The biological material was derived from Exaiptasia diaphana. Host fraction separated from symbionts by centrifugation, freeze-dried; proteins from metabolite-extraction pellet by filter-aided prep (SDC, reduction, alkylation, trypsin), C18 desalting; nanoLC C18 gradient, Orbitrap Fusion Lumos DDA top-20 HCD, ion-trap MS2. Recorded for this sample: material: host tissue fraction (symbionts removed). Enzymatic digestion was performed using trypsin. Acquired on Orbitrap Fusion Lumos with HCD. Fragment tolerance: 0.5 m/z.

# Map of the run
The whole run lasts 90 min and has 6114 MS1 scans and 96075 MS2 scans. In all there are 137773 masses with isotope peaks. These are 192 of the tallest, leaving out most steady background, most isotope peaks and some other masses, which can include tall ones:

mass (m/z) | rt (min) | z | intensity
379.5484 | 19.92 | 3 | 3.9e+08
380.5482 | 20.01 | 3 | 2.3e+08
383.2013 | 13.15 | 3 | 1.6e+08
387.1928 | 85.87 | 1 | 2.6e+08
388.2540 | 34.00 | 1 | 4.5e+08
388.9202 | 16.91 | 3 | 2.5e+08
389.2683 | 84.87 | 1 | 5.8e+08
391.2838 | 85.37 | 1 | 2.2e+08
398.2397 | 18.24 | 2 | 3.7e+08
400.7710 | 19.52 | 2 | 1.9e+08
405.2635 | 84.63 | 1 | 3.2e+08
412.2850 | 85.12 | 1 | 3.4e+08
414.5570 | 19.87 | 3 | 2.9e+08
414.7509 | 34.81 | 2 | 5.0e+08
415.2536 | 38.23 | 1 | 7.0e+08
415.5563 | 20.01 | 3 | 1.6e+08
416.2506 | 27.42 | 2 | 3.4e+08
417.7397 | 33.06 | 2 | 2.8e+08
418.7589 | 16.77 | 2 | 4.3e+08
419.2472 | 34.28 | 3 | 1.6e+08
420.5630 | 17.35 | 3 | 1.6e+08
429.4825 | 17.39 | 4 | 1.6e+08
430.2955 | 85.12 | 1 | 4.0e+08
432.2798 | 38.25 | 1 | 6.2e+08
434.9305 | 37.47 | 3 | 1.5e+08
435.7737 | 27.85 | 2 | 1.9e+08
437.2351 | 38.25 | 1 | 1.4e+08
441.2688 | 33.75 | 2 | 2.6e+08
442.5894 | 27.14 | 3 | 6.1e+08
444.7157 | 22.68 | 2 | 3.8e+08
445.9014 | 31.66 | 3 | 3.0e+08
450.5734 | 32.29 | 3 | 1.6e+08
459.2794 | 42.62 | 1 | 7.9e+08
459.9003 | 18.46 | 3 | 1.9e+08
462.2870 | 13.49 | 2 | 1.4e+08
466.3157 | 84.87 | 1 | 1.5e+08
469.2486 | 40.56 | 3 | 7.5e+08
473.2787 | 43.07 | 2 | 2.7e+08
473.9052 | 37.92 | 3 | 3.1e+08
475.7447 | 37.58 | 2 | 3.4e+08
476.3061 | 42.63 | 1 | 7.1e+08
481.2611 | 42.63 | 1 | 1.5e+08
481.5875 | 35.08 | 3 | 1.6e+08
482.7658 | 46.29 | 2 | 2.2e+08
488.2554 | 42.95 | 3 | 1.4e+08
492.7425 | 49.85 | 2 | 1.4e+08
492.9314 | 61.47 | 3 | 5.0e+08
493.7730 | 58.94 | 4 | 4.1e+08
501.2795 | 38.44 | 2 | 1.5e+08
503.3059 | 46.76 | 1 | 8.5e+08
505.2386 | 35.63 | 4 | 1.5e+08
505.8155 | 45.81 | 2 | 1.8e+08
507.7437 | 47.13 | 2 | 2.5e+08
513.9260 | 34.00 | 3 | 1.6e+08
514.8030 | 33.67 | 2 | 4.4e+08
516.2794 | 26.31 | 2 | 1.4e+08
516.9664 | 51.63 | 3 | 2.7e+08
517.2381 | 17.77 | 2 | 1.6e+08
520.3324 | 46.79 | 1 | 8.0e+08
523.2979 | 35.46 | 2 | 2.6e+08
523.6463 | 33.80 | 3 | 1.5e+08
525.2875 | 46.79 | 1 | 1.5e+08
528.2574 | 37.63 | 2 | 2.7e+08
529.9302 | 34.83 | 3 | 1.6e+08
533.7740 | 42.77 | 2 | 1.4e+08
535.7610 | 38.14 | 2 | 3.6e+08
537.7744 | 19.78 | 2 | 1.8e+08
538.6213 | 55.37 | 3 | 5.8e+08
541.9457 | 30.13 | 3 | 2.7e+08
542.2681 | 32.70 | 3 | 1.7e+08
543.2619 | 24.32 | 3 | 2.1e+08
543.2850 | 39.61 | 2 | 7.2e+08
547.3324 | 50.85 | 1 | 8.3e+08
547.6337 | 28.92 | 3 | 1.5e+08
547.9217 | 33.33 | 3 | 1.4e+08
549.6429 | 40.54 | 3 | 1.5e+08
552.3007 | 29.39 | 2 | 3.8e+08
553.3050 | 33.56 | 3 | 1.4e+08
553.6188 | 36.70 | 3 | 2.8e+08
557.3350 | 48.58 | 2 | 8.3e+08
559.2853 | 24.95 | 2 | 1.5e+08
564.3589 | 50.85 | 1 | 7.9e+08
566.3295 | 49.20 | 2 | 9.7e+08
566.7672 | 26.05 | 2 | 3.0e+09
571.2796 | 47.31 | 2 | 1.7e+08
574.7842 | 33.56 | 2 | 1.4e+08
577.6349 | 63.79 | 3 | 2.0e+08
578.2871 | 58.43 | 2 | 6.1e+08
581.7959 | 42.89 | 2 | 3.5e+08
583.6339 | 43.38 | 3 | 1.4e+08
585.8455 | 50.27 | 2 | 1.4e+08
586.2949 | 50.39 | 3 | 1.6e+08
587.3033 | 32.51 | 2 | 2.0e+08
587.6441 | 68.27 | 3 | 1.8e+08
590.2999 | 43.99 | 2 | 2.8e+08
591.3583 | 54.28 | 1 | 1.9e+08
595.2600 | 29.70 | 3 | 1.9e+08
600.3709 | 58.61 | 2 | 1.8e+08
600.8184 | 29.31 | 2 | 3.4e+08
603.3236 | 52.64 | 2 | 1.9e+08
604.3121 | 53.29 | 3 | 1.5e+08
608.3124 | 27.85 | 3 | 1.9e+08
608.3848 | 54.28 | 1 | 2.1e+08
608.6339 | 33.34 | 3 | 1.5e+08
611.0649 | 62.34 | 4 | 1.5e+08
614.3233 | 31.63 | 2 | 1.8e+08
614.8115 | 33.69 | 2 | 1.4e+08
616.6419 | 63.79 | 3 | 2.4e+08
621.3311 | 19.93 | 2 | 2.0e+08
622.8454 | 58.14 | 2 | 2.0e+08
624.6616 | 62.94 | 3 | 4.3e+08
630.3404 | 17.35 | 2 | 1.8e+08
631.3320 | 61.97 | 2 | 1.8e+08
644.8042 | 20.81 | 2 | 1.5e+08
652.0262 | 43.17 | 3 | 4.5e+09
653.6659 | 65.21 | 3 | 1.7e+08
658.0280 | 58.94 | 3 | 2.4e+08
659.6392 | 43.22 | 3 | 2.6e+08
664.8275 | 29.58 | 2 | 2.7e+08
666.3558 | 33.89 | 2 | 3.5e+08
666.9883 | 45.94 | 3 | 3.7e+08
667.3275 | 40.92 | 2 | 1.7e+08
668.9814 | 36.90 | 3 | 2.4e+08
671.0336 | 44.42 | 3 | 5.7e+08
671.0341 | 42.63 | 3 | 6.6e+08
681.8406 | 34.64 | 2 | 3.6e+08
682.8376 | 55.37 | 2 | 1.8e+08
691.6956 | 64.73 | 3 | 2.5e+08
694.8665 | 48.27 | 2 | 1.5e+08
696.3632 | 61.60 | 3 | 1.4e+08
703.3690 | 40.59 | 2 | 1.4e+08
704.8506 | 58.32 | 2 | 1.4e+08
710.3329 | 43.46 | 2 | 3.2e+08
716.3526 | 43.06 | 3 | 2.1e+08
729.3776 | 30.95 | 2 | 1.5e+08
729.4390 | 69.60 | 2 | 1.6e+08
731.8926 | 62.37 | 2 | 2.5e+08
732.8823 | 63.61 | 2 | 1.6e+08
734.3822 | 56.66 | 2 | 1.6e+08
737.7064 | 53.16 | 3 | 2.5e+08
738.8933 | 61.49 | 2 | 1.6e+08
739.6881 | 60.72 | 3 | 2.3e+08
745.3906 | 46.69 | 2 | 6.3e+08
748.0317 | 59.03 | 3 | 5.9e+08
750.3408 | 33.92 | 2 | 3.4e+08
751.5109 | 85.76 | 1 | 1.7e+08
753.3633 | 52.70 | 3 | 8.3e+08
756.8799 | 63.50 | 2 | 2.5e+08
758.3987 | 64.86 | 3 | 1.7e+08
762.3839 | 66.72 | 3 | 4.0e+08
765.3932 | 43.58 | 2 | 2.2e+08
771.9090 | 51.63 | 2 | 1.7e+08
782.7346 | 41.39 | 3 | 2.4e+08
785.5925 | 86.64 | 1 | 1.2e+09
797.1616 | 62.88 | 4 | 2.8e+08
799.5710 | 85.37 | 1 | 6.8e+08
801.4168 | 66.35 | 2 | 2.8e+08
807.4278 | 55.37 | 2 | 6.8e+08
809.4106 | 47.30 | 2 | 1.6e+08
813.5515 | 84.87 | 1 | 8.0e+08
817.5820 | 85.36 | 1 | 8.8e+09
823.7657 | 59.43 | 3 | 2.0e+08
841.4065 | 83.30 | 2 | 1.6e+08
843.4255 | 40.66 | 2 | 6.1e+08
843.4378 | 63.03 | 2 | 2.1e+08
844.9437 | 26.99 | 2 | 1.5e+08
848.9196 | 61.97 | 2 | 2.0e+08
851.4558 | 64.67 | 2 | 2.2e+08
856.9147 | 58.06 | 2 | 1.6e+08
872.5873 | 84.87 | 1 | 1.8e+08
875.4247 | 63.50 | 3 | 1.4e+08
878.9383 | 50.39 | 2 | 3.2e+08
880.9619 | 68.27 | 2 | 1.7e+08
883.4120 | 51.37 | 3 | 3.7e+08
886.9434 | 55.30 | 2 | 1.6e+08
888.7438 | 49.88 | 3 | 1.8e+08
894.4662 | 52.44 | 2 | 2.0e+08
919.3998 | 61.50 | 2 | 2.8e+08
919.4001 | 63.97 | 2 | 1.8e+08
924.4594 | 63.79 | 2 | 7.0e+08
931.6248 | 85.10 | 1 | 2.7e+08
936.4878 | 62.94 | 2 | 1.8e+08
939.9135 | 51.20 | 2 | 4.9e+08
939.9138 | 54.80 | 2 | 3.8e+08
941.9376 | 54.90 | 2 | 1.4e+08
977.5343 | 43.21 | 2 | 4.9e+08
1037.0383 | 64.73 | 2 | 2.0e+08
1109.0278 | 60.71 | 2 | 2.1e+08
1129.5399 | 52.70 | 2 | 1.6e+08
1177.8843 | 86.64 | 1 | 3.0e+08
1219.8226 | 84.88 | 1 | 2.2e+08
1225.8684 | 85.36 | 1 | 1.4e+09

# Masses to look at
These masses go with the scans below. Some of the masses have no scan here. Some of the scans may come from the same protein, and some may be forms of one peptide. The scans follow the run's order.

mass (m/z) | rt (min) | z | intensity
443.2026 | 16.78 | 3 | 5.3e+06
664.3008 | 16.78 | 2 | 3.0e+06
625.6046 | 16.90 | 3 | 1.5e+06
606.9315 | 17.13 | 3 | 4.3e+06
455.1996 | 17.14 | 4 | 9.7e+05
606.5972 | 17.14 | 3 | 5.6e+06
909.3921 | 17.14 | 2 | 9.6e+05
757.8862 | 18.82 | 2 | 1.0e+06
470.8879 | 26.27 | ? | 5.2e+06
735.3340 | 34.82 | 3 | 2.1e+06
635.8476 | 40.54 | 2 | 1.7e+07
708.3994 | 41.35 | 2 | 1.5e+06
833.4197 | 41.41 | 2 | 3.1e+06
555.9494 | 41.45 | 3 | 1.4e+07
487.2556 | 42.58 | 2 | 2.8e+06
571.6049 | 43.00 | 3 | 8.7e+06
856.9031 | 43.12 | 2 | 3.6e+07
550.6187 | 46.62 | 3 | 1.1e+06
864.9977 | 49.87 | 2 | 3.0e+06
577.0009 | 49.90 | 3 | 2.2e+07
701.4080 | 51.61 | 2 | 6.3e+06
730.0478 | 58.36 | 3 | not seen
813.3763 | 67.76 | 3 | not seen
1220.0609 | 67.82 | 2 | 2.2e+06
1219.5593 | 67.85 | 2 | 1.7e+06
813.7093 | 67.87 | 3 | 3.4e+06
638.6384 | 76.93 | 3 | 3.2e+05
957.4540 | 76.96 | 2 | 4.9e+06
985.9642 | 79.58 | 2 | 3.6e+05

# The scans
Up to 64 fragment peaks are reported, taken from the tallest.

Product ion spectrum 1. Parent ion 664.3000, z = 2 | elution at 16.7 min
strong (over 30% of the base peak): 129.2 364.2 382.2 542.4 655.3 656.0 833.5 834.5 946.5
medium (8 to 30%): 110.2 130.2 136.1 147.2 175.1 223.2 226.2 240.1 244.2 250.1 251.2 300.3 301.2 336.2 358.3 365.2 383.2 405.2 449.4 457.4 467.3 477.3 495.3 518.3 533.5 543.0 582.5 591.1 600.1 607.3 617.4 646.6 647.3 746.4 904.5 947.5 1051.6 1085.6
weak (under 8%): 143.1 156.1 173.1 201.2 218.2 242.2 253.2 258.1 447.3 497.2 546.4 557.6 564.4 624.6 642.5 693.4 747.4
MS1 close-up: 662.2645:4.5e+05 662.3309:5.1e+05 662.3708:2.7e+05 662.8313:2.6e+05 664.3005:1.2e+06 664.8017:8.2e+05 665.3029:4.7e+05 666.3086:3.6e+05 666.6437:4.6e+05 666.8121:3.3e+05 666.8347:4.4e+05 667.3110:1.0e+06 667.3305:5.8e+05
Possible sequences:
1. EDHLSEC(cam)VGGPK (secure)
Assignments: {"833.5": "y8", "946.5": "y9", "382.2": "b3", "129.2": "y1-H2O", "364.2": "b3-H2O", "655.3": "p-H2O²⁺", "542.4": "y10²⁺", "834.5": "y8 M+1", "358.3": "y4", "600.1": "y11²⁺", "947.5": "y9 M+1", "244.2": "y2", "301.2": "y3", "746.4": "y7", "477.3": "b4-H2O", "147.2": "y1", "495.3": "b4", "110.2": "imm H", "226.2": "y2-H2O", "617.4": "y6", "457.4": "y5", "467.3": "a4", "383.2": "b3 M+1", "564.4": "b5-H2O", "747.4": "y7 M+1", "693.4": "b6-H2O"}

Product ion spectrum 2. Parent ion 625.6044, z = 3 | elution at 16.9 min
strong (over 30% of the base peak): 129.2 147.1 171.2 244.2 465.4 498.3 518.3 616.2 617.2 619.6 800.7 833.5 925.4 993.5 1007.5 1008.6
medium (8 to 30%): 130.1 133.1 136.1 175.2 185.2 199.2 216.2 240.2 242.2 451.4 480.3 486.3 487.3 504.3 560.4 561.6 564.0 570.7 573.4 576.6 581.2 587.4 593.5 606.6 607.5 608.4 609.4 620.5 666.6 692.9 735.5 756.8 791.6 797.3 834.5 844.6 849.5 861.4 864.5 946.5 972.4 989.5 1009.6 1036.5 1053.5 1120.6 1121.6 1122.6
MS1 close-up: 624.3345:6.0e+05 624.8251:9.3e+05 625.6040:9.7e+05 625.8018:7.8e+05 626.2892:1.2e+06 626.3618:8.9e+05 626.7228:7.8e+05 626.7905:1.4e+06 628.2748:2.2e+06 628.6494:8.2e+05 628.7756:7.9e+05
Against scan 1, this peptide measures about 547.21 Da heavier. Shared peaks include that scan's y1, y2, y6, y8 and y9.
Possible sequences:
1. DC(cam)SKEDH(cam)LSEC(cam)VGGPK (probable)
Assignments: {"129.2": "y1-H2O", "617.2": "y6", "800.7": "y14²⁺", "244.2": "y2", "833.5": "y8", "465.4": "b7²⁺", "619.6": "p-H2O³⁺", "147.1": "y1", "946.5": "y9", "692.9": "y12²⁺", "570.7": "y10²⁺", "834.5": "y8 M+1", "756.8": "y13²⁺"}

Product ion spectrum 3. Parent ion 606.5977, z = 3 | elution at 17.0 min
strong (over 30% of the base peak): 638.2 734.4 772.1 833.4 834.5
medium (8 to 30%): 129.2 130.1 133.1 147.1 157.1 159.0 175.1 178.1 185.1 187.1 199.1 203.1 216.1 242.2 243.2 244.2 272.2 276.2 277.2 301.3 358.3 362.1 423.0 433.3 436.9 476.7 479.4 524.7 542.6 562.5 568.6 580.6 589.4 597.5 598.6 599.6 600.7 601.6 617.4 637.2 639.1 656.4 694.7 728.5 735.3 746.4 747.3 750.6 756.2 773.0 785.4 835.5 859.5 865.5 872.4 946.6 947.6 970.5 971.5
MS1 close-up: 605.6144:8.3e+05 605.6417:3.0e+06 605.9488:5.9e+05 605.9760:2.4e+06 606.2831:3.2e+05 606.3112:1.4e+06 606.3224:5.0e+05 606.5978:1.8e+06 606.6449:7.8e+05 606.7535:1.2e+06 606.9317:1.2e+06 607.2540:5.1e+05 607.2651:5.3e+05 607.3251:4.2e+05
Against scan 2, the neutral mass is about 57.02 Da lighter. The peaks in common include scan 2's y1, y2, y6, y8 and y9. Shifted by that mass, divided by the ion's charge: scan 2's b7²⁺ to 436.9, y10²⁺ to 542.6, y13²⁺ to 728.5, y14²⁺ to 772.1.
Possible sequences:
1. DC(cam)SKEDHLSEC(cam)VGGPK (secure)
Assignments: {"833.4": "y8", "834.5": "y8 M+1", "772.1": "y14²⁺", "129.2": "y1-H2O", "436.9": "b7²⁺", "276.2": "b2", "946.6": "y9", "872.4": "b7", "244.2": "y2", "746.4": "y7", "542.6": "y10²⁺", "301.3": "y3", "358.3": "y4", "728.5": "y13²⁺", "947.6": "y9 M+1", "147.1": "y1", "617.4": "y6"}

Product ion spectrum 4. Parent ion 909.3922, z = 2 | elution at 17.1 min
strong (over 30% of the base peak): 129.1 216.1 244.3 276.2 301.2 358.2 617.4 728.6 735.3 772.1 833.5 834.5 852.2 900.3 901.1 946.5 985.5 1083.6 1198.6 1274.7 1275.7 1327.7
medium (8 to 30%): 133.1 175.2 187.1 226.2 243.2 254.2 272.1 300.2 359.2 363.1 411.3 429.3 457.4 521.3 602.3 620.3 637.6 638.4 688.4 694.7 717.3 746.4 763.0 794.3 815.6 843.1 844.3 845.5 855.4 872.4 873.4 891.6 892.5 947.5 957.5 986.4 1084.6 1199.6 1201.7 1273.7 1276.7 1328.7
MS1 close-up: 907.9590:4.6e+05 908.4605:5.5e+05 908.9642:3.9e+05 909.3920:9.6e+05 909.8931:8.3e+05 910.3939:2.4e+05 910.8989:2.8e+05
Same neutral mass as scan 3, at another charge and at about the same time. The peaks in common include scan 3's y3, y4, y6, y7, y8, y9, y13²⁺ and y14²⁺.
Possible sequences:
1. DC(cam)SKEDHLSEC(cam)VGGPK (secure)
Assignments: {"833.5": "y8", "1083.6": "y10", "358.2": "y4", "852.2": "y15²⁺", "946.5": "y9", "244.3": "y2", "900.3": "p-H2O²⁺", "129.1": "y1-H2O", "1198.6": "y11", "728.6": "y13²⁺", "301.2": "y3", "985.5": "b8", "772.1": "y14²⁺", "735.3": "b6", "1327.7": "y12", "617.4": "y6", "276.2": "b2", "834.5": "y8 M+1", "844.3": "a7", "1084.6": "y10 M+1", "872.4": "b7", "620.3": "b5", "1199.6": "y11 M+1", "947.5": "y9 M+1", "746.4": "y7", "226.2": "y2-H2O", "1328.7": "y12 M+1", "843.1": "y15-H2O²⁺", "763.0": "y14-H2O²⁺", "457.4": "y5", "602.3": "b5-H2O", "986.4": "b8 M+1", "855.4": "b7-NH3", "873.4": "b7 M+1", "717.3": "b6-H2O", "363.1": "b3", "359.2": "y4 M+1"}

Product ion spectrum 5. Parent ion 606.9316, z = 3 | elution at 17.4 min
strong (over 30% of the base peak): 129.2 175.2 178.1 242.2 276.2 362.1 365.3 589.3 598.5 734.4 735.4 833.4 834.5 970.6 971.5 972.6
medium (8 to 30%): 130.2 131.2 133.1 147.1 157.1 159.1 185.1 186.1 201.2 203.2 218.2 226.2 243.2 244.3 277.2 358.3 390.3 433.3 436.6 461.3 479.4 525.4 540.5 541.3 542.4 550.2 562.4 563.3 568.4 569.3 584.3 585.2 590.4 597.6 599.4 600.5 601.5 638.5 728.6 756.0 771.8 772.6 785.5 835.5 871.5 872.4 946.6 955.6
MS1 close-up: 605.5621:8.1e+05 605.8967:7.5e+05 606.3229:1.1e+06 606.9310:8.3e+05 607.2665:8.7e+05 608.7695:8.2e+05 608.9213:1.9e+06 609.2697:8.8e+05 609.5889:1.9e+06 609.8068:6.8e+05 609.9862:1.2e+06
Possible sequences:
1. DC(cam)SKEDHLSEC(cam)VGGPK at M+1 (secure)
Assignments: {"833.4": "y8", "129.2": "y1-H2O", "834.5": "y8 M+1", "362.1": "y10³⁺", "276.2": "b2", "542.4": "y10²⁺", "147.1": "y1", "244.3": "y2", "872.4": "b7", "226.2": "y2-H2O", "728.6": "y13²⁺", "358.3": "y4", "946.6": "y9"}

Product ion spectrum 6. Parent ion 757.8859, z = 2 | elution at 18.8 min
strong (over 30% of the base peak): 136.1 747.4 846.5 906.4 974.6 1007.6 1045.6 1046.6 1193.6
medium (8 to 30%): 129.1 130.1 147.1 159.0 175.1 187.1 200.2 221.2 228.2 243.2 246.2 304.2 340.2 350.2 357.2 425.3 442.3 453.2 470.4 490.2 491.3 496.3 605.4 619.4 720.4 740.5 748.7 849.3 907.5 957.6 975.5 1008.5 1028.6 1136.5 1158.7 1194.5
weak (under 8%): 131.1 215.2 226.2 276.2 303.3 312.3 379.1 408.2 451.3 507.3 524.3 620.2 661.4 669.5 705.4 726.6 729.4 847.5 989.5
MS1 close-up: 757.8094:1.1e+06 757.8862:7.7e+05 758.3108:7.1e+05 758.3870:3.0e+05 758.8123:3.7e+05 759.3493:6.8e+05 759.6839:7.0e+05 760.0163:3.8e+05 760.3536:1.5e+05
Possible sequences:
1. GGQNIAQVQQSTGAR (secure)
Assignments: {"1045.6": "y10", "1007.6": "b10-NH3", "1046.6": "y10 M+1", "974.6": "y9", "747.4": "y7", "846.5": "y8", "357.2": "b4", "243.2": "b3", "1008.5": "b10-NH3 M+1", "740.5": "a8", "975.5": "y9 M+1", "246.2": "y2", "1158.7": "y11", "470.4": "b5", "1028.6": "y10-NH3", "453.2": "b5-NH3", "442.3": "a5", "957.6": "y9-NH3", "619.4": "y6", "175.1": "y1", "228.2": "y2-H2O", "491.3": "y5", "340.2": "b4-NH3", "847.5": "y8 M+1", "226.2": "b3-NH3", "669.5": "b7", "215.2": "a3", "524.3": "b6-NH3", "303.3": "y3", "729.4": "y7-H2O"}

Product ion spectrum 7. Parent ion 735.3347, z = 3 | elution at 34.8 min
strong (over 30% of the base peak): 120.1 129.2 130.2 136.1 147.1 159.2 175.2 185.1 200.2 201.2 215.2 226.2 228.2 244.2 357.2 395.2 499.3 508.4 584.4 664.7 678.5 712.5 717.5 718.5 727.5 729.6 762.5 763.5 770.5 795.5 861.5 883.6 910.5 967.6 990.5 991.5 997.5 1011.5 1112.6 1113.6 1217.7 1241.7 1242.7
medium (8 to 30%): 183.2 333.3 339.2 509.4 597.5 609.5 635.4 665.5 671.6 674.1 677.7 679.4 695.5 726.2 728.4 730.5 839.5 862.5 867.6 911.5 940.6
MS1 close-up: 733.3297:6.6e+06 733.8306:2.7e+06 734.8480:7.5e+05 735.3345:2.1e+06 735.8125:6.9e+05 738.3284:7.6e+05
Possible sequences:
1. DGPSNNC(cam)IQNLEVPRDC(cam)SK at M+1 (secure)
Assignments: {"129.2": "y1-H2O", "762.5": "y6", "861.5": "y7", "990.5": "y8", "147.1": "y1", "357.2": "b4", "712.5": "b13-H2O²⁺", "763.5": "y6 M+1", "1217.7": "y10", "967.6": "y16²⁺", "991.5": "y8 M+1", "862.5": "y7 M+1", "609.5": "y10²⁺", "339.2": "b4-H2O", "333.3": "y5²⁺"}

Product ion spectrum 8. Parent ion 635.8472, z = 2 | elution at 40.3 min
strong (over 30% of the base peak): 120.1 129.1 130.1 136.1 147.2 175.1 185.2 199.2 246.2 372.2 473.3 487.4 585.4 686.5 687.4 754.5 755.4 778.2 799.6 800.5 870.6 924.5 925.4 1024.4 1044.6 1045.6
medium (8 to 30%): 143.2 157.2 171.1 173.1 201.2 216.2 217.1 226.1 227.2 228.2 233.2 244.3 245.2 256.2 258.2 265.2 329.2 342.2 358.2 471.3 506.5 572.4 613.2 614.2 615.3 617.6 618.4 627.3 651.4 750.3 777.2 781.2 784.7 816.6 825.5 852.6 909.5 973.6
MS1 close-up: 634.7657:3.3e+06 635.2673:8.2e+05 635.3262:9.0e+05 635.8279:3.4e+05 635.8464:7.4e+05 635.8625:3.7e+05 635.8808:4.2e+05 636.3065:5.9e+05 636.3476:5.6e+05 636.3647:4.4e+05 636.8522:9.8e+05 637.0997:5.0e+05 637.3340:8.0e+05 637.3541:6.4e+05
Possible sequences:
1. LIDELDVTPQK (secure)
Assignments: {"199.2": "a2", "129.1": "y1-H2O", "372.2": "y3", "147.2": "y1", "1044.6": "y9", "800.5": "y7", "1045.6": "y9 M+1", "687.4": "y6", "473.3": "y4", "227.2": "b2", "572.4": "y5", "342.2": "b3", "258.2": "y2-NH3", "471.3": "b4"}

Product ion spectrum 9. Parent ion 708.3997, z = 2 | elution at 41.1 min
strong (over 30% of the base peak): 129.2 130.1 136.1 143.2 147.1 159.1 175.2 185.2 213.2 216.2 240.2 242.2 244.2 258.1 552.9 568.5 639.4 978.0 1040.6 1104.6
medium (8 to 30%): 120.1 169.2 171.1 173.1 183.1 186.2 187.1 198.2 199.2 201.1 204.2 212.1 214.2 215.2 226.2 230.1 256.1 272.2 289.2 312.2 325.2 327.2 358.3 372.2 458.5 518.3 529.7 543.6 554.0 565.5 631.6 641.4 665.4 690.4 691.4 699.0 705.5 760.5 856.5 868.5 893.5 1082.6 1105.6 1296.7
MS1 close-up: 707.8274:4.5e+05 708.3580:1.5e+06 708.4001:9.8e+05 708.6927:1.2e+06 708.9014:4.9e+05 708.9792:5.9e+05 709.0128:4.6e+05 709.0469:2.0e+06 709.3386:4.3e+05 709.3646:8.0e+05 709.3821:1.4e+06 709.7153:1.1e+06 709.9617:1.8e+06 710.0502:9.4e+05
Possible sequences:
1. IVVPNSTAGM(ox)IIGK (probable)
Assignments: {"213.2": "b2", "185.2": "a2", "129.2": "y1-H2O", "552.9": "y11²⁺", "1104.6": "y11", "147.1": "y1", "1105.6": "y11 M+1", "187.1": "y2-NH3", "204.2": "y2", "1082.6": "b11-NH3", "893.5": "y9", "312.2": "b3", "705.5": "y7"}

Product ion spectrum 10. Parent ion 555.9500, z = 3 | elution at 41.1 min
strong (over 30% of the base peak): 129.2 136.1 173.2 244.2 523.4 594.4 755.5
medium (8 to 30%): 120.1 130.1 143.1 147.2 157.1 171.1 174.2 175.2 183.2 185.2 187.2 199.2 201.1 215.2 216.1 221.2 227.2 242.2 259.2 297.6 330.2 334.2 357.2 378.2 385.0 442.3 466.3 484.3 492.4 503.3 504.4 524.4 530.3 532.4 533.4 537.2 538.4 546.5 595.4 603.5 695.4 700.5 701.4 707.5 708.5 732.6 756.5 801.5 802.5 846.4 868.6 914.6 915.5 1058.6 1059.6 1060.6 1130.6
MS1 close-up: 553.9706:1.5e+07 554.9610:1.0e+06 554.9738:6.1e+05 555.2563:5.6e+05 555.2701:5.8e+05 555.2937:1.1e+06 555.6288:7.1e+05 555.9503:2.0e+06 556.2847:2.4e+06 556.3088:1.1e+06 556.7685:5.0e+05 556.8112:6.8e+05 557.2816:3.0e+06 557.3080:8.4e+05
Possible sequences:
1. ALEM(ox)AADQLLAGPGHR (secure)
Assignments: {"594.4": "y6", "523.4": "y5", "707.5": "y7", "185.2": "b2", "466.3": "y4", "595.4": "y6 M+1", "175.2": "y1", "524.4": "y5 M+1", "603.5": "y12²⁺", "846.4": "b8", "708.5": "y7 M+1", "504.4": "a5"}

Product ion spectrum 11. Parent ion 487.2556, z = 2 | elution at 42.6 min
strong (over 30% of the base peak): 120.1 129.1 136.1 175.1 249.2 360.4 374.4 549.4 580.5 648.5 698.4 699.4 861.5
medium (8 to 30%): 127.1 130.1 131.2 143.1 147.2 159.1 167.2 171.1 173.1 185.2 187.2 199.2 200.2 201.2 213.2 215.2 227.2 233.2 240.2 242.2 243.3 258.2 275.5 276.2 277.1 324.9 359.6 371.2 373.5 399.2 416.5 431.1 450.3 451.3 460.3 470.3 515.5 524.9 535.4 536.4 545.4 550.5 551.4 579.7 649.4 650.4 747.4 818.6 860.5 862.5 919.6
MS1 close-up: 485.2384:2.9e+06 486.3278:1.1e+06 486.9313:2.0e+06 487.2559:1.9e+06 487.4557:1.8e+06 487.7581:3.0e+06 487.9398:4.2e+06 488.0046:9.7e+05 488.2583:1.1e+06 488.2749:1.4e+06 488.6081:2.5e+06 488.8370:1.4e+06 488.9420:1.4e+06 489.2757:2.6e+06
Possible sequences: no confident match

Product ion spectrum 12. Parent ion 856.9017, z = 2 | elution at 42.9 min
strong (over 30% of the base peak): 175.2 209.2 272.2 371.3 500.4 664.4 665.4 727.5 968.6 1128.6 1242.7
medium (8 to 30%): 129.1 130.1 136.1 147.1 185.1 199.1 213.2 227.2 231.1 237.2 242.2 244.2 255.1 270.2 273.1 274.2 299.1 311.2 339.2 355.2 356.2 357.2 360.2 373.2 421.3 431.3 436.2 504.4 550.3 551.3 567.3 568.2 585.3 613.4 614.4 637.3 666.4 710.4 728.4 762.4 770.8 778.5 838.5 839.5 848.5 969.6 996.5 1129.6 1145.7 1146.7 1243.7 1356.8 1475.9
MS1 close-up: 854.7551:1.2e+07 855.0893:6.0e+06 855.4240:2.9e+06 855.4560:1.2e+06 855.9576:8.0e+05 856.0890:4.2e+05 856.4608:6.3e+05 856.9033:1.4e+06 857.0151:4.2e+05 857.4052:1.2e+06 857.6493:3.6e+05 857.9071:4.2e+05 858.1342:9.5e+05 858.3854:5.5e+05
Possible sequences:
1. DGPSNNC(cam)IQNLEVPR (secure)
Assignments: {"272.2": "y2", "1128.6": "y9", "968.6": "y8", "1242.7": "y10", "727.5": "y6", "371.3": "y3", "500.4": "y4", "175.2": "y1", "728.4": "y6 M+1", "838.5": "y7-NH3", "613.4": "y5", "969.6": "y8 M+1", "1129.6": "y9 M+1", "1243.7": "y10 M+1", "568.2": "b6-NH3", "339.2": "b4-H2O", "839.5": "y7-NH3 M+1", "1356.8": "y11", "710.4": "y6-NH3", "614.4": "y5 M+1", "255.1": "y2-NH3", "585.3": "b6", "567.3": "b6-H2O", "242.2": "a3", "357.2": "b4", "270.2": "b3"}

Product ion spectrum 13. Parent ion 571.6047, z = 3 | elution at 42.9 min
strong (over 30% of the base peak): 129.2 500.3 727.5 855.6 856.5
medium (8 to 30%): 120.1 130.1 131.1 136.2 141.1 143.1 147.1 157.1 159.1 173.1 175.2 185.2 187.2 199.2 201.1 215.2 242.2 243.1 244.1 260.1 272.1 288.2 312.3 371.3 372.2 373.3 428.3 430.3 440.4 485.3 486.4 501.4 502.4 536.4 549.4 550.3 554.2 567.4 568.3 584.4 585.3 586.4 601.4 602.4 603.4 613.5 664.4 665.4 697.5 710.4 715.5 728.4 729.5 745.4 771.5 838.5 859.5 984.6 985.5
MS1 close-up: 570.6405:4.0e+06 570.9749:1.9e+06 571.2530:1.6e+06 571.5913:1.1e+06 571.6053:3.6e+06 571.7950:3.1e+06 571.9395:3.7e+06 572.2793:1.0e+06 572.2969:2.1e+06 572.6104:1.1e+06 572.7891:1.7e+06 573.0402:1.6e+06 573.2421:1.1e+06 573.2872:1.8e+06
Same neutral mass as scan 12, at another charge and at about the same time. Recurring here: scan 12's y1, y2, y3, y4, y5 and y6.
Possible sequences:
1. DGPSNNC(cam)IQNLEVPR (secure)
Assignments: {"855.6": "y7", "856.5": "y7 M+1", "500.3": "y4", "727.5": "y6", "371.3": "y3", "272.1": "y2", "838.5": "y7-NH3", "175.2": "y1", "613.5": "y5", "242.2": "a3", "373.3": "b7²⁺", "710.4": "y6-NH3", "428.3": "y7²⁺", "157.1": "y1-H2O", "501.4": "y4 M+1", "173.1": "b2"}

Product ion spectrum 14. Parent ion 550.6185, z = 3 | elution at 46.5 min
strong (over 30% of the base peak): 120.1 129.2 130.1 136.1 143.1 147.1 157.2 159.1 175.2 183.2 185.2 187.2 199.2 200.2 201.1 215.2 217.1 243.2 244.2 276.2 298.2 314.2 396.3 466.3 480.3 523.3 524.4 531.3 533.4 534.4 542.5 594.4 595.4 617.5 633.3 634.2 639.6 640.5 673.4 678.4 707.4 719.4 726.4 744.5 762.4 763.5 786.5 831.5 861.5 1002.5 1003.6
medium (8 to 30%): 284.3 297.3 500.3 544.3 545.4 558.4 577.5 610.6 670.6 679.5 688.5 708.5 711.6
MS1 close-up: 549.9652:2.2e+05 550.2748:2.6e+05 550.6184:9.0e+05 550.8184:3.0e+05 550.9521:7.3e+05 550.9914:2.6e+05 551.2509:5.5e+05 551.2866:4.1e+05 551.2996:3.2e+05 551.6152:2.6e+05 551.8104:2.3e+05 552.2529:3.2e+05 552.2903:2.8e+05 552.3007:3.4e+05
Against scan 10, this peptide measures about 15.99 Da lighter. The peaks in common include that scan's b2, y1, y4, y5, y6 and y7.
Possible sequences:
1. ALEMAADQLLAGPGHR (probable)
Assignments: {"157.2": "a2 or y1-H2O", "185.2": "b2", "523.3": "y5", "594.4": "y6", "707.4": "y7", "175.2": "y1", "466.3": "y4", "595.4": "y6 M+1", "314.2": "b3", "708.5": "y7 M+1"}

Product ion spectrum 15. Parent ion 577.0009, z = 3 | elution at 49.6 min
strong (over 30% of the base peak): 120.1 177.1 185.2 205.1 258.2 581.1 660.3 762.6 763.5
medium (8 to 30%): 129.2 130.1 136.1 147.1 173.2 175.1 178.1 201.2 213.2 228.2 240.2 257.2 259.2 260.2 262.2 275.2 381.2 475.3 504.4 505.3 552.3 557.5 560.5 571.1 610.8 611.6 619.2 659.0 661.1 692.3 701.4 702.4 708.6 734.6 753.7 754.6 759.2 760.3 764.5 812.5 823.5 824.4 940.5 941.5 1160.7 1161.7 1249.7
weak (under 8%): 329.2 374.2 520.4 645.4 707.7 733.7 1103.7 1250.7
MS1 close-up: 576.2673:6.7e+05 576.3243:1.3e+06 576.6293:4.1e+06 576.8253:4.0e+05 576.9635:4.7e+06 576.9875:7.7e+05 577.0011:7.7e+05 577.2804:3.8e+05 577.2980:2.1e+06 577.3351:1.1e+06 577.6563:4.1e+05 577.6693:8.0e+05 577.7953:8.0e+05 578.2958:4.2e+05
Possible sequences:
1. IVSIGVGPFVDKQELK (secure)
Assignments: {"120.1": "imm F", "185.2": "a2", "581.1": "y10²⁺", "129.2": "y1-H2O", "147.1": "y1", "659.0": "y12²⁺", "213.2": "b2", "759.2": "y14²⁺", "1160.7": "y10", "571.1": "p-H2O³⁺", "260.2": "y2", "1161.7": "y10 M+1", "552.3": "y9²⁺", "1103.7": "y9", "645.4": "y5"}

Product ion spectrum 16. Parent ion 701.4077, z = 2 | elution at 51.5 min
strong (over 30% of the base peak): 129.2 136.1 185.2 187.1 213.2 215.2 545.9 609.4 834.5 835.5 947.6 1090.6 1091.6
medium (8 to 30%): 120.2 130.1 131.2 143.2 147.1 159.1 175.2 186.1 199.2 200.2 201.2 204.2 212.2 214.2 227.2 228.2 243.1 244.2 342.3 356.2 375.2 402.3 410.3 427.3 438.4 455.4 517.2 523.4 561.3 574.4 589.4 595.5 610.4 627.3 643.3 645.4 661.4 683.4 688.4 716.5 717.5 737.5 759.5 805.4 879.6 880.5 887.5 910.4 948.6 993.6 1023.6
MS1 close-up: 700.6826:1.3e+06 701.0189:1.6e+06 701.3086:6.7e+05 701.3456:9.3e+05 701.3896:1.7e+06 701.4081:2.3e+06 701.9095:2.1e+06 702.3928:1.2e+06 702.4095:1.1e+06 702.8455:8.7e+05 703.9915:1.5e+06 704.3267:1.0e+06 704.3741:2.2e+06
Possible sequences:
1. VLVPNYAAGSIIGK (secure)
Assignments: {"213.2": "b2", "1090.6": "y11", "185.2": "a2", "545.9": "y11²⁺", "129.2": "y1-H2O", "136.1": "imm Y", "1091.6": "y11 M+1", "187.1": "y2-NH3", "879.6": "y9", "645.4": "y7", "716.5": "y8", "147.1": "y1", "517.2": "y5", "574.4": "y6", "993.6": "y10", "204.2": "y2", "523.4": "b5", "595.5": "y12²⁺", "880.5": "y9 M+1", "717.5": "y8 M+1"}

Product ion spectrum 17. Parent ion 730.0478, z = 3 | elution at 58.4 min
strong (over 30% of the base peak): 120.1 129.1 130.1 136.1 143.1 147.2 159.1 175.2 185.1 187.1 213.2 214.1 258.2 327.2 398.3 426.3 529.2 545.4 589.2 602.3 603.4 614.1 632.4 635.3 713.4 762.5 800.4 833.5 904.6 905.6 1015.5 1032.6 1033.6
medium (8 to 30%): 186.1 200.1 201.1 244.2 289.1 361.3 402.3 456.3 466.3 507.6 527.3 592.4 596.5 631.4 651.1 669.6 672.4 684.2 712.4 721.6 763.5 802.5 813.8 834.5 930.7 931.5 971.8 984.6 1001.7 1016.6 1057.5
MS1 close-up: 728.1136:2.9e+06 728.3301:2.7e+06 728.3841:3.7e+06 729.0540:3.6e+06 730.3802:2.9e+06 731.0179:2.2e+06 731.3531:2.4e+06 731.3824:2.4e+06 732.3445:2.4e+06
Possible sequences:
1. IVNVSGTEEQVQAAC(cam)SIIAAK (secure)
Assignments: {"904.6": "y9", "1032.6": "y10", "833.5": "y8", "327.2": "b3", "147.2": "y1", "213.2": "b2", "905.6": "y9 M+1", "1033.6": "y10 M+1", "762.5": "y7", "426.3": "b4", "602.3": "y6", "800.4": "b8", "529.2": "b10²⁺", "402.3": "y4", "1057.5": "b10", "289.1": "y3", "669.6": "b13-H2O²⁺", "200.1": "y2-H2O", "834.5": "y8 M+1"}

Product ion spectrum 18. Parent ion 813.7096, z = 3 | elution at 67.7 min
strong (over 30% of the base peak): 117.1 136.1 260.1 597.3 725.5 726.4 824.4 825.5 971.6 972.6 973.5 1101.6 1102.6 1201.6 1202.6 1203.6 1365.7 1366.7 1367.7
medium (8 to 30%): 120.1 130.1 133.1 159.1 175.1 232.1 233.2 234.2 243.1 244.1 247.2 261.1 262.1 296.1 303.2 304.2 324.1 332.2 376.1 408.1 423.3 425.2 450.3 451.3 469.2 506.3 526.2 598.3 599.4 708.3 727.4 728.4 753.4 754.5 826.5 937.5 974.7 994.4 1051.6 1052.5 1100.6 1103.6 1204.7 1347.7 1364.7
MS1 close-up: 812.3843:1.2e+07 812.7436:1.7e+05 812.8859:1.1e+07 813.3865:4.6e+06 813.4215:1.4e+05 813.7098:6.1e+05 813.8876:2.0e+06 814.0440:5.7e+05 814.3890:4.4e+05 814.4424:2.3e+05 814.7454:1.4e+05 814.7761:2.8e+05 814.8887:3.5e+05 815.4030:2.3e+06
Possible sequences:
1. VFGLQFYGEC(cam)WGGPSGEAVYSK at M+1 (probable)
Assignments: {"136.1": "imm Y", "1201.6": "b10", "1051.6": "y11", "159.1": "imm W", "120.1": "imm F", "937.5": "y9", "130.1": "y1-NH3", "994.4": "y10", "247.2": "b2", "469.2": "y9²⁺", "526.2": "y11²⁺", "753.4": "y7", "1052.5": "y11 M+1"}

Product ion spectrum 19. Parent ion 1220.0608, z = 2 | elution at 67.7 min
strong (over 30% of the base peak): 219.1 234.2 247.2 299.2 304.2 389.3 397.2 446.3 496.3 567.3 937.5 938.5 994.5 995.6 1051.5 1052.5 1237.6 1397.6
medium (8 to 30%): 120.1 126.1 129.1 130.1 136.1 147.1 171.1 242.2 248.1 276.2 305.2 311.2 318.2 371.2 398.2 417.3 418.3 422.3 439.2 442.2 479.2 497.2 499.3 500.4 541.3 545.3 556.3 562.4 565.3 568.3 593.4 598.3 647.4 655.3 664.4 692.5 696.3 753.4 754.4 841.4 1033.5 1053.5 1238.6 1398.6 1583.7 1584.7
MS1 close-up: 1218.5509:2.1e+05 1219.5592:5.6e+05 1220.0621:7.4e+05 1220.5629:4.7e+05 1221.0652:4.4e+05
Possible sequences:
1. VFGLQFYGEC(cam)WGGPSGEAVYSK at M+1 (secure)
Assignments: {"1051.5": "y11", "304.2": "b3", "994.5": "y10", "397.2": "y3", "937.5": "y9", "1052.5": "y11 M+1", "389.3": "a4", "234.2": "y2", "247.2": "b2", "567.3": "y5", "1237.6": "y12", "995.6": "y10 M+1", "496.3": "y4", "1397.6": "y13", "219.1": "a2", "938.5": "y9 M+1", "753.4": "y7", "120.1": "imm F", "1238.6": "y12 M+1", "129.1": "y1-H2O", "398.2": "y3 M+1", "1583.7": "y15", "136.1": "imm Y", "147.1": "y1", "1398.6": "y13 M+1", "545.3": "b5", "1584.7": "y15 M+1", "417.3": "b4", "754.4": "y7 M+1", "664.4": "a6", "696.3": "y6", "276.2": "a3", "692.5": "b6", "497.2": "y4 M+1", "1033.5": "y11-H2O", "568.3": "y5 M+1", "479.2": "y4-NH3"}

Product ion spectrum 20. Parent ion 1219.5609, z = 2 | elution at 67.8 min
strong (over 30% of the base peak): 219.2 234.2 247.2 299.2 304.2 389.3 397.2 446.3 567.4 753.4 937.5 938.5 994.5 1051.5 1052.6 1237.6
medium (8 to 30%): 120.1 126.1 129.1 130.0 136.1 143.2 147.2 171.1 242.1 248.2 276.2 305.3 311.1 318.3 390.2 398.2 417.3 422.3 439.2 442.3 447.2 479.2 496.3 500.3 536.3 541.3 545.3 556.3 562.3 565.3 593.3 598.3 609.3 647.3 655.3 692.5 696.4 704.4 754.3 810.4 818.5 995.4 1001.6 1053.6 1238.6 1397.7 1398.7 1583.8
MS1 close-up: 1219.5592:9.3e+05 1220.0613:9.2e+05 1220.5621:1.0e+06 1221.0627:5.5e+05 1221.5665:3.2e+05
Possible sequences:
1. VFGLQFYGEC(cam)WGGPSGEAVYSK (secure)
Assignments: {"304.2": "b3", "1051.5": "y11", "397.2": "y3", "937.5": "y9", "994.5": "y10", "567.4": "y5", "389.3": "a4", "234.2": "y2", "1052.6": "y11 M+1", "247.2": "b2", "753.4": "y7", "219.2": "a2", "1237.6": "y12", "938.5": "y9 M+1", "496.3": "y4", "995.4": "y10 M+1", "1238.6": "y12 M+1", "120.1": "imm F", "692.5": "b6", "545.3": "b5", "1397.7": "y13", "1583.8": "y15", "398.2": "y3 M+1", "1398.7": "y13 M+1", "136.1": "imm Y", "417.3": "b4", "696.4": "y6", "129.1": "y1-H2O", "276.2": "a3", "147.2": "y1", "754.3": "y7 M+1", "479.2": "y4-NH3"}

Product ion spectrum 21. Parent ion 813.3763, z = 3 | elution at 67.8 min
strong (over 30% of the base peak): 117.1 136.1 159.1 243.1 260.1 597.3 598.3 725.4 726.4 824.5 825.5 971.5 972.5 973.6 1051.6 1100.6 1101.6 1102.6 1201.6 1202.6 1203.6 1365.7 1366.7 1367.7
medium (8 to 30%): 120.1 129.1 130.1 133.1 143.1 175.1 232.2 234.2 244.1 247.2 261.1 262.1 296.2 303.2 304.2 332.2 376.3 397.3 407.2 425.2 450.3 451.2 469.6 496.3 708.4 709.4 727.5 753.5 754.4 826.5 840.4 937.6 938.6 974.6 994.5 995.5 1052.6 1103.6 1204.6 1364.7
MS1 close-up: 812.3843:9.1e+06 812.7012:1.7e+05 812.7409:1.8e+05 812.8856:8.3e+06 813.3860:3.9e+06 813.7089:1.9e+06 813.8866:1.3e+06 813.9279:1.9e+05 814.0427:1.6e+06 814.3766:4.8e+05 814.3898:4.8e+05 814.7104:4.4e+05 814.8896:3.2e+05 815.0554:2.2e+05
Same neutral mass as scan 20, in a different charge state and at about the same time. Shared peaks include that scan's b3, y2, y3, y4, y7, y9, y10 and y11.
Possible sequences:
1. VFGLQFYGEC(cam)WGGPSGEAVYSK (secure)
Assignments: {"136.1": "imm Y", "1201.6": "b10", "159.1": "imm W", "1051.6": "y11", "469.6": "y9²⁺", "1052.6": "y11 M+1", "937.6": "y9", "130.1": "y1-NH3", "397.3": "y3", "234.2": "y2", "120.1": "imm F", "753.5": "y7", "304.2": "b3", "994.5": "y10", "496.3": "y4", "129.1": "y1-H2O", "840.4": "y8", "247.2": "b2"}

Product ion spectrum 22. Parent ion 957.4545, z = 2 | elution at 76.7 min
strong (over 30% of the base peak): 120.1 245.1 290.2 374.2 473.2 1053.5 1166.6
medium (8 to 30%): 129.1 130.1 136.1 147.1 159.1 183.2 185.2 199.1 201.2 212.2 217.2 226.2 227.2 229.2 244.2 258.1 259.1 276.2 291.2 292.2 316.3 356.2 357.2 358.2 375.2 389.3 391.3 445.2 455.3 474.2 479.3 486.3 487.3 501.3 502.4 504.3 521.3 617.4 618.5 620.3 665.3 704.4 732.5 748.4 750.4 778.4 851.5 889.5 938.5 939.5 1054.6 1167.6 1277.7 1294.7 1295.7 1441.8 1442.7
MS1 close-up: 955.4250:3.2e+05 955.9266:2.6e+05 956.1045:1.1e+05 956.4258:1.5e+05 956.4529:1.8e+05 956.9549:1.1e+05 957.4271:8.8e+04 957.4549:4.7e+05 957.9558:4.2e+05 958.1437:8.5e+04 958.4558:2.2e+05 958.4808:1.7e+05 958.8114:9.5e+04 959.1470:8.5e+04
Possible sequences:
1. DEEVFQLDSFSDLIEK (secure)
Assignments: {"374.2": "b3", "245.1": "b2", "1053.5": "y9", "1166.6": "y10", "473.2": "b4", "120.1": "imm F", "276.2": "y2", "1441.8": "y12", "1054.6": "y9 M+1", "938.5": "y8", "217.2": "a2", "502.4": "y4", "1167.6": "y10 M+1", "129.1": "y1-H2O", "1294.7": "y11", "704.4": "y6", "375.2": "b3 M+1", "1277.7": "y11-NH3", "1442.7": "y12 M+1", "851.5": "y7", "389.3": "y3", "939.5": "y8 M+1", "258.1": "y2-H2O", "445.2": "a4", "356.2": "b3-H2O", "617.4": "y5", "1295.7": "y11 M+1", "227.2": "b2-H2O", "620.3": "b5", "748.4": "b6", "147.1": "y1", "474.2": "b4 M+1", "455.3": "b4-H2O"}

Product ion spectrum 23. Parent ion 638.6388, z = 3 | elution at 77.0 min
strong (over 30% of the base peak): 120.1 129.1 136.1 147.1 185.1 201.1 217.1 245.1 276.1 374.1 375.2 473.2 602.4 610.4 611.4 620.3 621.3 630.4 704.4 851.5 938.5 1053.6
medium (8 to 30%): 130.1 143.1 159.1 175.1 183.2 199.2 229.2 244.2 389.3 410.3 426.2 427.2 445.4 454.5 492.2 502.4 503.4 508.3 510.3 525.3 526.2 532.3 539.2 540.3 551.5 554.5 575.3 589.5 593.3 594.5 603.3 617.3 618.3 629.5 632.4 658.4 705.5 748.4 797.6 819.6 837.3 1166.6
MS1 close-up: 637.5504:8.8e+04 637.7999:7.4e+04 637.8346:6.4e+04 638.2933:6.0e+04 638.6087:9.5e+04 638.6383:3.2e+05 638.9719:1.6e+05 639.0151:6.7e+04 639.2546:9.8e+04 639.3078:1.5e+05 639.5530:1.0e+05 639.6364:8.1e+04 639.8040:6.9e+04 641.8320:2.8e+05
Same neutral mass as scan 22, at another charge and at about the same time. Recurring here: scan 22's y3, y4, y5, y6, y7, y8, y9 and y10.
Possible sequences:
1. DEEVFQLDSFSDLIEK (secure)
Assignments: {"120.1": "imm F", "704.4": "y6", "374.1": "b3", "620.3": "b5", "473.2": "b4", "245.1": "b2", "1053.6": "y9", "276.1": "y2", "147.1": "y1", "217.1": "a2", "129.1": "y1-H2O", "851.5": "y7", "938.5": "y8", "426.2": "y7²⁺", "617.3": "y5", "389.3": "y3", "748.4": "b6", "705.5": "y6 M+1", "1166.6": "y10", "532.3": "b9²⁺", "502.4": "y4"}

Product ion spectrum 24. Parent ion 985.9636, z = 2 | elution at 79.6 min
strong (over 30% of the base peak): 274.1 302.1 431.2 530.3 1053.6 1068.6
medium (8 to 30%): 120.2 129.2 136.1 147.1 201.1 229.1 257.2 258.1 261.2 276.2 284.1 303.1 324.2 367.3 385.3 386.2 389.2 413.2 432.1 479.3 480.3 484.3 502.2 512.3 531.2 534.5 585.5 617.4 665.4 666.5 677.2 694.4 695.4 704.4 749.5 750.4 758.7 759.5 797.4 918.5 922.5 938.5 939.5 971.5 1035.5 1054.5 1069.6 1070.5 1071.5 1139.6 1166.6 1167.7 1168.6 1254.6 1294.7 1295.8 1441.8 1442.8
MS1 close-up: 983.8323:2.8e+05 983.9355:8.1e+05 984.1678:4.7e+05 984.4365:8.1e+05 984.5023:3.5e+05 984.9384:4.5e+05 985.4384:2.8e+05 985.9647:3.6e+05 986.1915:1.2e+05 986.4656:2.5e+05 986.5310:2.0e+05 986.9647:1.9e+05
Against scan 23, this peptide measures about 57.02 Da heavier. The peaks in common include that scan's y1, y2, y3, y5, y6, y8, y9 and y10. Shifted by that mass: scan 23's b2 to 302.1, b3 to 431.2, b4 to 530.3, b5 to 677.2.
Possible sequences:
1. (cam)-DEEVFQLDSFSDLIEK (favoured)
2. DE(cam)EVFQLDSFSDLIEK (outside chance)
The site of the modification is ambiguous.
Assignments, assuming the first: {"431.2": "b3", "302.1": "b2", "530.3": "b4", "1053.6": "y9", "274.1": "a2", "1166.6": "y10", "276.2": "y2", "1441.8": "y12", "938.5": "y8", "120.2": "imm F", "1054.5": "y9 M+1", "502.2": "a4 or y4", "432.1": "b3 M+1", "704.4": "y6", "413.2": "b3-H2O", "389.2": "y3", "1167.7": "y10 M+1", "677.2": "b5", "258.1": "y2-H2O", "1294.7": "y11", "531.2": "b4 M+1", "1442.8": "y12 M+1", "129.2": "y1-H2O", "512.3": "b4-H2O", "147.1": "y1", "1295.8": "y11 M+1", "939.5": "y8 M+1", "284.1": "b2-H2O", "617.4": "y5", "1035.5": "y9-H2O", "918.5": "b7"}

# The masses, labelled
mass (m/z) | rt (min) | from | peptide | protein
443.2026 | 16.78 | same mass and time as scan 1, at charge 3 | EDHLSEC(cam)VGGPK | VWFA domain-containing protein (A0A913XZF9)
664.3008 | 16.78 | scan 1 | EDHLSEC(cam)VGGPK | VWFA domain-containing protein (A0A913XZF9)
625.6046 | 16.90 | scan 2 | DC(cam)SKEDH(cam)LSEC(cam)VGGPK | VWFA domain-containing protein (A0A913XZF9)
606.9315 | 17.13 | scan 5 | DC(cam)SKEDHLSEC(cam)VGGPK at M+1 | VWFA domain-containing protein (A0A913XZF9)
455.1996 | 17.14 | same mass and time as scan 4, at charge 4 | DC(cam)SKEDHLSEC(cam)VGGPK | VWFA domain-containing protein (A0A913XZF9)
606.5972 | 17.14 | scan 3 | DC(cam)SKEDHLSEC(cam)VGGPK | VWFA domain-containing protein (A0A913XZF9)
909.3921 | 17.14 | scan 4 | DC(cam)SKEDHLSEC(cam)VGGPK | VWFA domain-containing protein (A0A913XZF9)
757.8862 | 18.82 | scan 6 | GGQNIAQVQQSTGAR | K Homology domain-containing protein (A0A913X0I8)
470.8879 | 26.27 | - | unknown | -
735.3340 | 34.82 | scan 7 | DGPSNNC(cam)IQNLEVPRDC(cam)SK at M+1 | VWFA domain-containing protein (A0A913XZF9)
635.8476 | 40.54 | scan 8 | LIDELDVTPQK | VWFA domain-containing protein (A0A913XZF9)
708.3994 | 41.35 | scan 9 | IVVPNSTAGM(ox)IIGK | K Homology domain-containing protein (A0A913X0I8)
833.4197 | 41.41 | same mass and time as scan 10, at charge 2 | ALEM(ox)AADQLLAGPGHR | VWFA domain-containing protein (A0A913XZF9)
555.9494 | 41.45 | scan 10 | ALEM(ox)AADQLLAGPGHR | VWFA domain-containing protein (A0A913XZF9)
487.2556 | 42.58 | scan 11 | unknown | -
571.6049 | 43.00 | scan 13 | DGPSNNC(cam)IQNLEVPR | VWFA domain-containing protein (A0A913XZF9)
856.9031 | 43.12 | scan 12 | DGPSNNC(cam)IQNLEVPR | VWFA domain-containing protein (A0A913XZF9)
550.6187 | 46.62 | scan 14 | ALEMAADQLLAGPGHR | VWFA domain-containing protein (A0A913XZF9)
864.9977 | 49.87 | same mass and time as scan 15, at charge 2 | IVSIGVGPFVDKQELK | VWFA domain-containing protein (A0A913XZF9)
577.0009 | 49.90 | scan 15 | IVSIGVGPFVDKQELK | VWFA domain-containing protein (A0A913XZF9)
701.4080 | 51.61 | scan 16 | VLVPNYAAGSIIGK | K Homology domain-containing protein (A0A913X0I8)
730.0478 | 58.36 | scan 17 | IVNVSGTEEQVQAAC(cam)SIIAAK | K Homology domain-containing protein (A0A913X0I8)
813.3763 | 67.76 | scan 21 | VFGLQFYGEC(cam)WGGPSGEAVYSK | VWFA domain-containing protein (A0A913XZF9)
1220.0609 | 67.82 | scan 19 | VFGLQFYGEC(cam)WGGPSGEAVYSK at M+1 | VWFA domain-containing protein (A0A913XZF9)
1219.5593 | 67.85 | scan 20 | VFGLQFYGEC(cam)WGGPSGEAVYSK | VWFA domain-containing protein (A0A913XZF9)
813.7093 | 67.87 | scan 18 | VFGLQFYGEC(cam)WGGPSGEAVYSK at M+1 | VWFA domain-containing protein (A0A913XZF9)
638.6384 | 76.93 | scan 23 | DEEVFQLDSFSDLIEK | VWFA domain-containing protein (A0A913XZF9)
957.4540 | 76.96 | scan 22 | DEEVFQLDSFSDLIEK | VWFA domain-containing protein (A0A913XZF9)
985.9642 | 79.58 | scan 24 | (cam)-DEEVFQLDSFSDLIEK (uncertain) | VWFA domain-containing protein (A0A913XZF9), if the peptide is right

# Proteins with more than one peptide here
- Scans 1, 2, 3, 4, 5, 7, 8, 10, 12, 13, 14, 15, 18, 19, 20, 21, 22 and 23: 9 peptides of VWFA domain-containing protein (A0A913XZF9). These scans cover residues 94-146, 255-265, 313-328, 366-381 and 388-403 of its 417 residues. Scan 24 may belong here too.
- Scans 6, 9, 16 and 17: 4 peptides of K Homology domain-containing protein (A0A913X0I8). These scans cover residues 24-52, 115-128 and 159-179 of its 369 residues.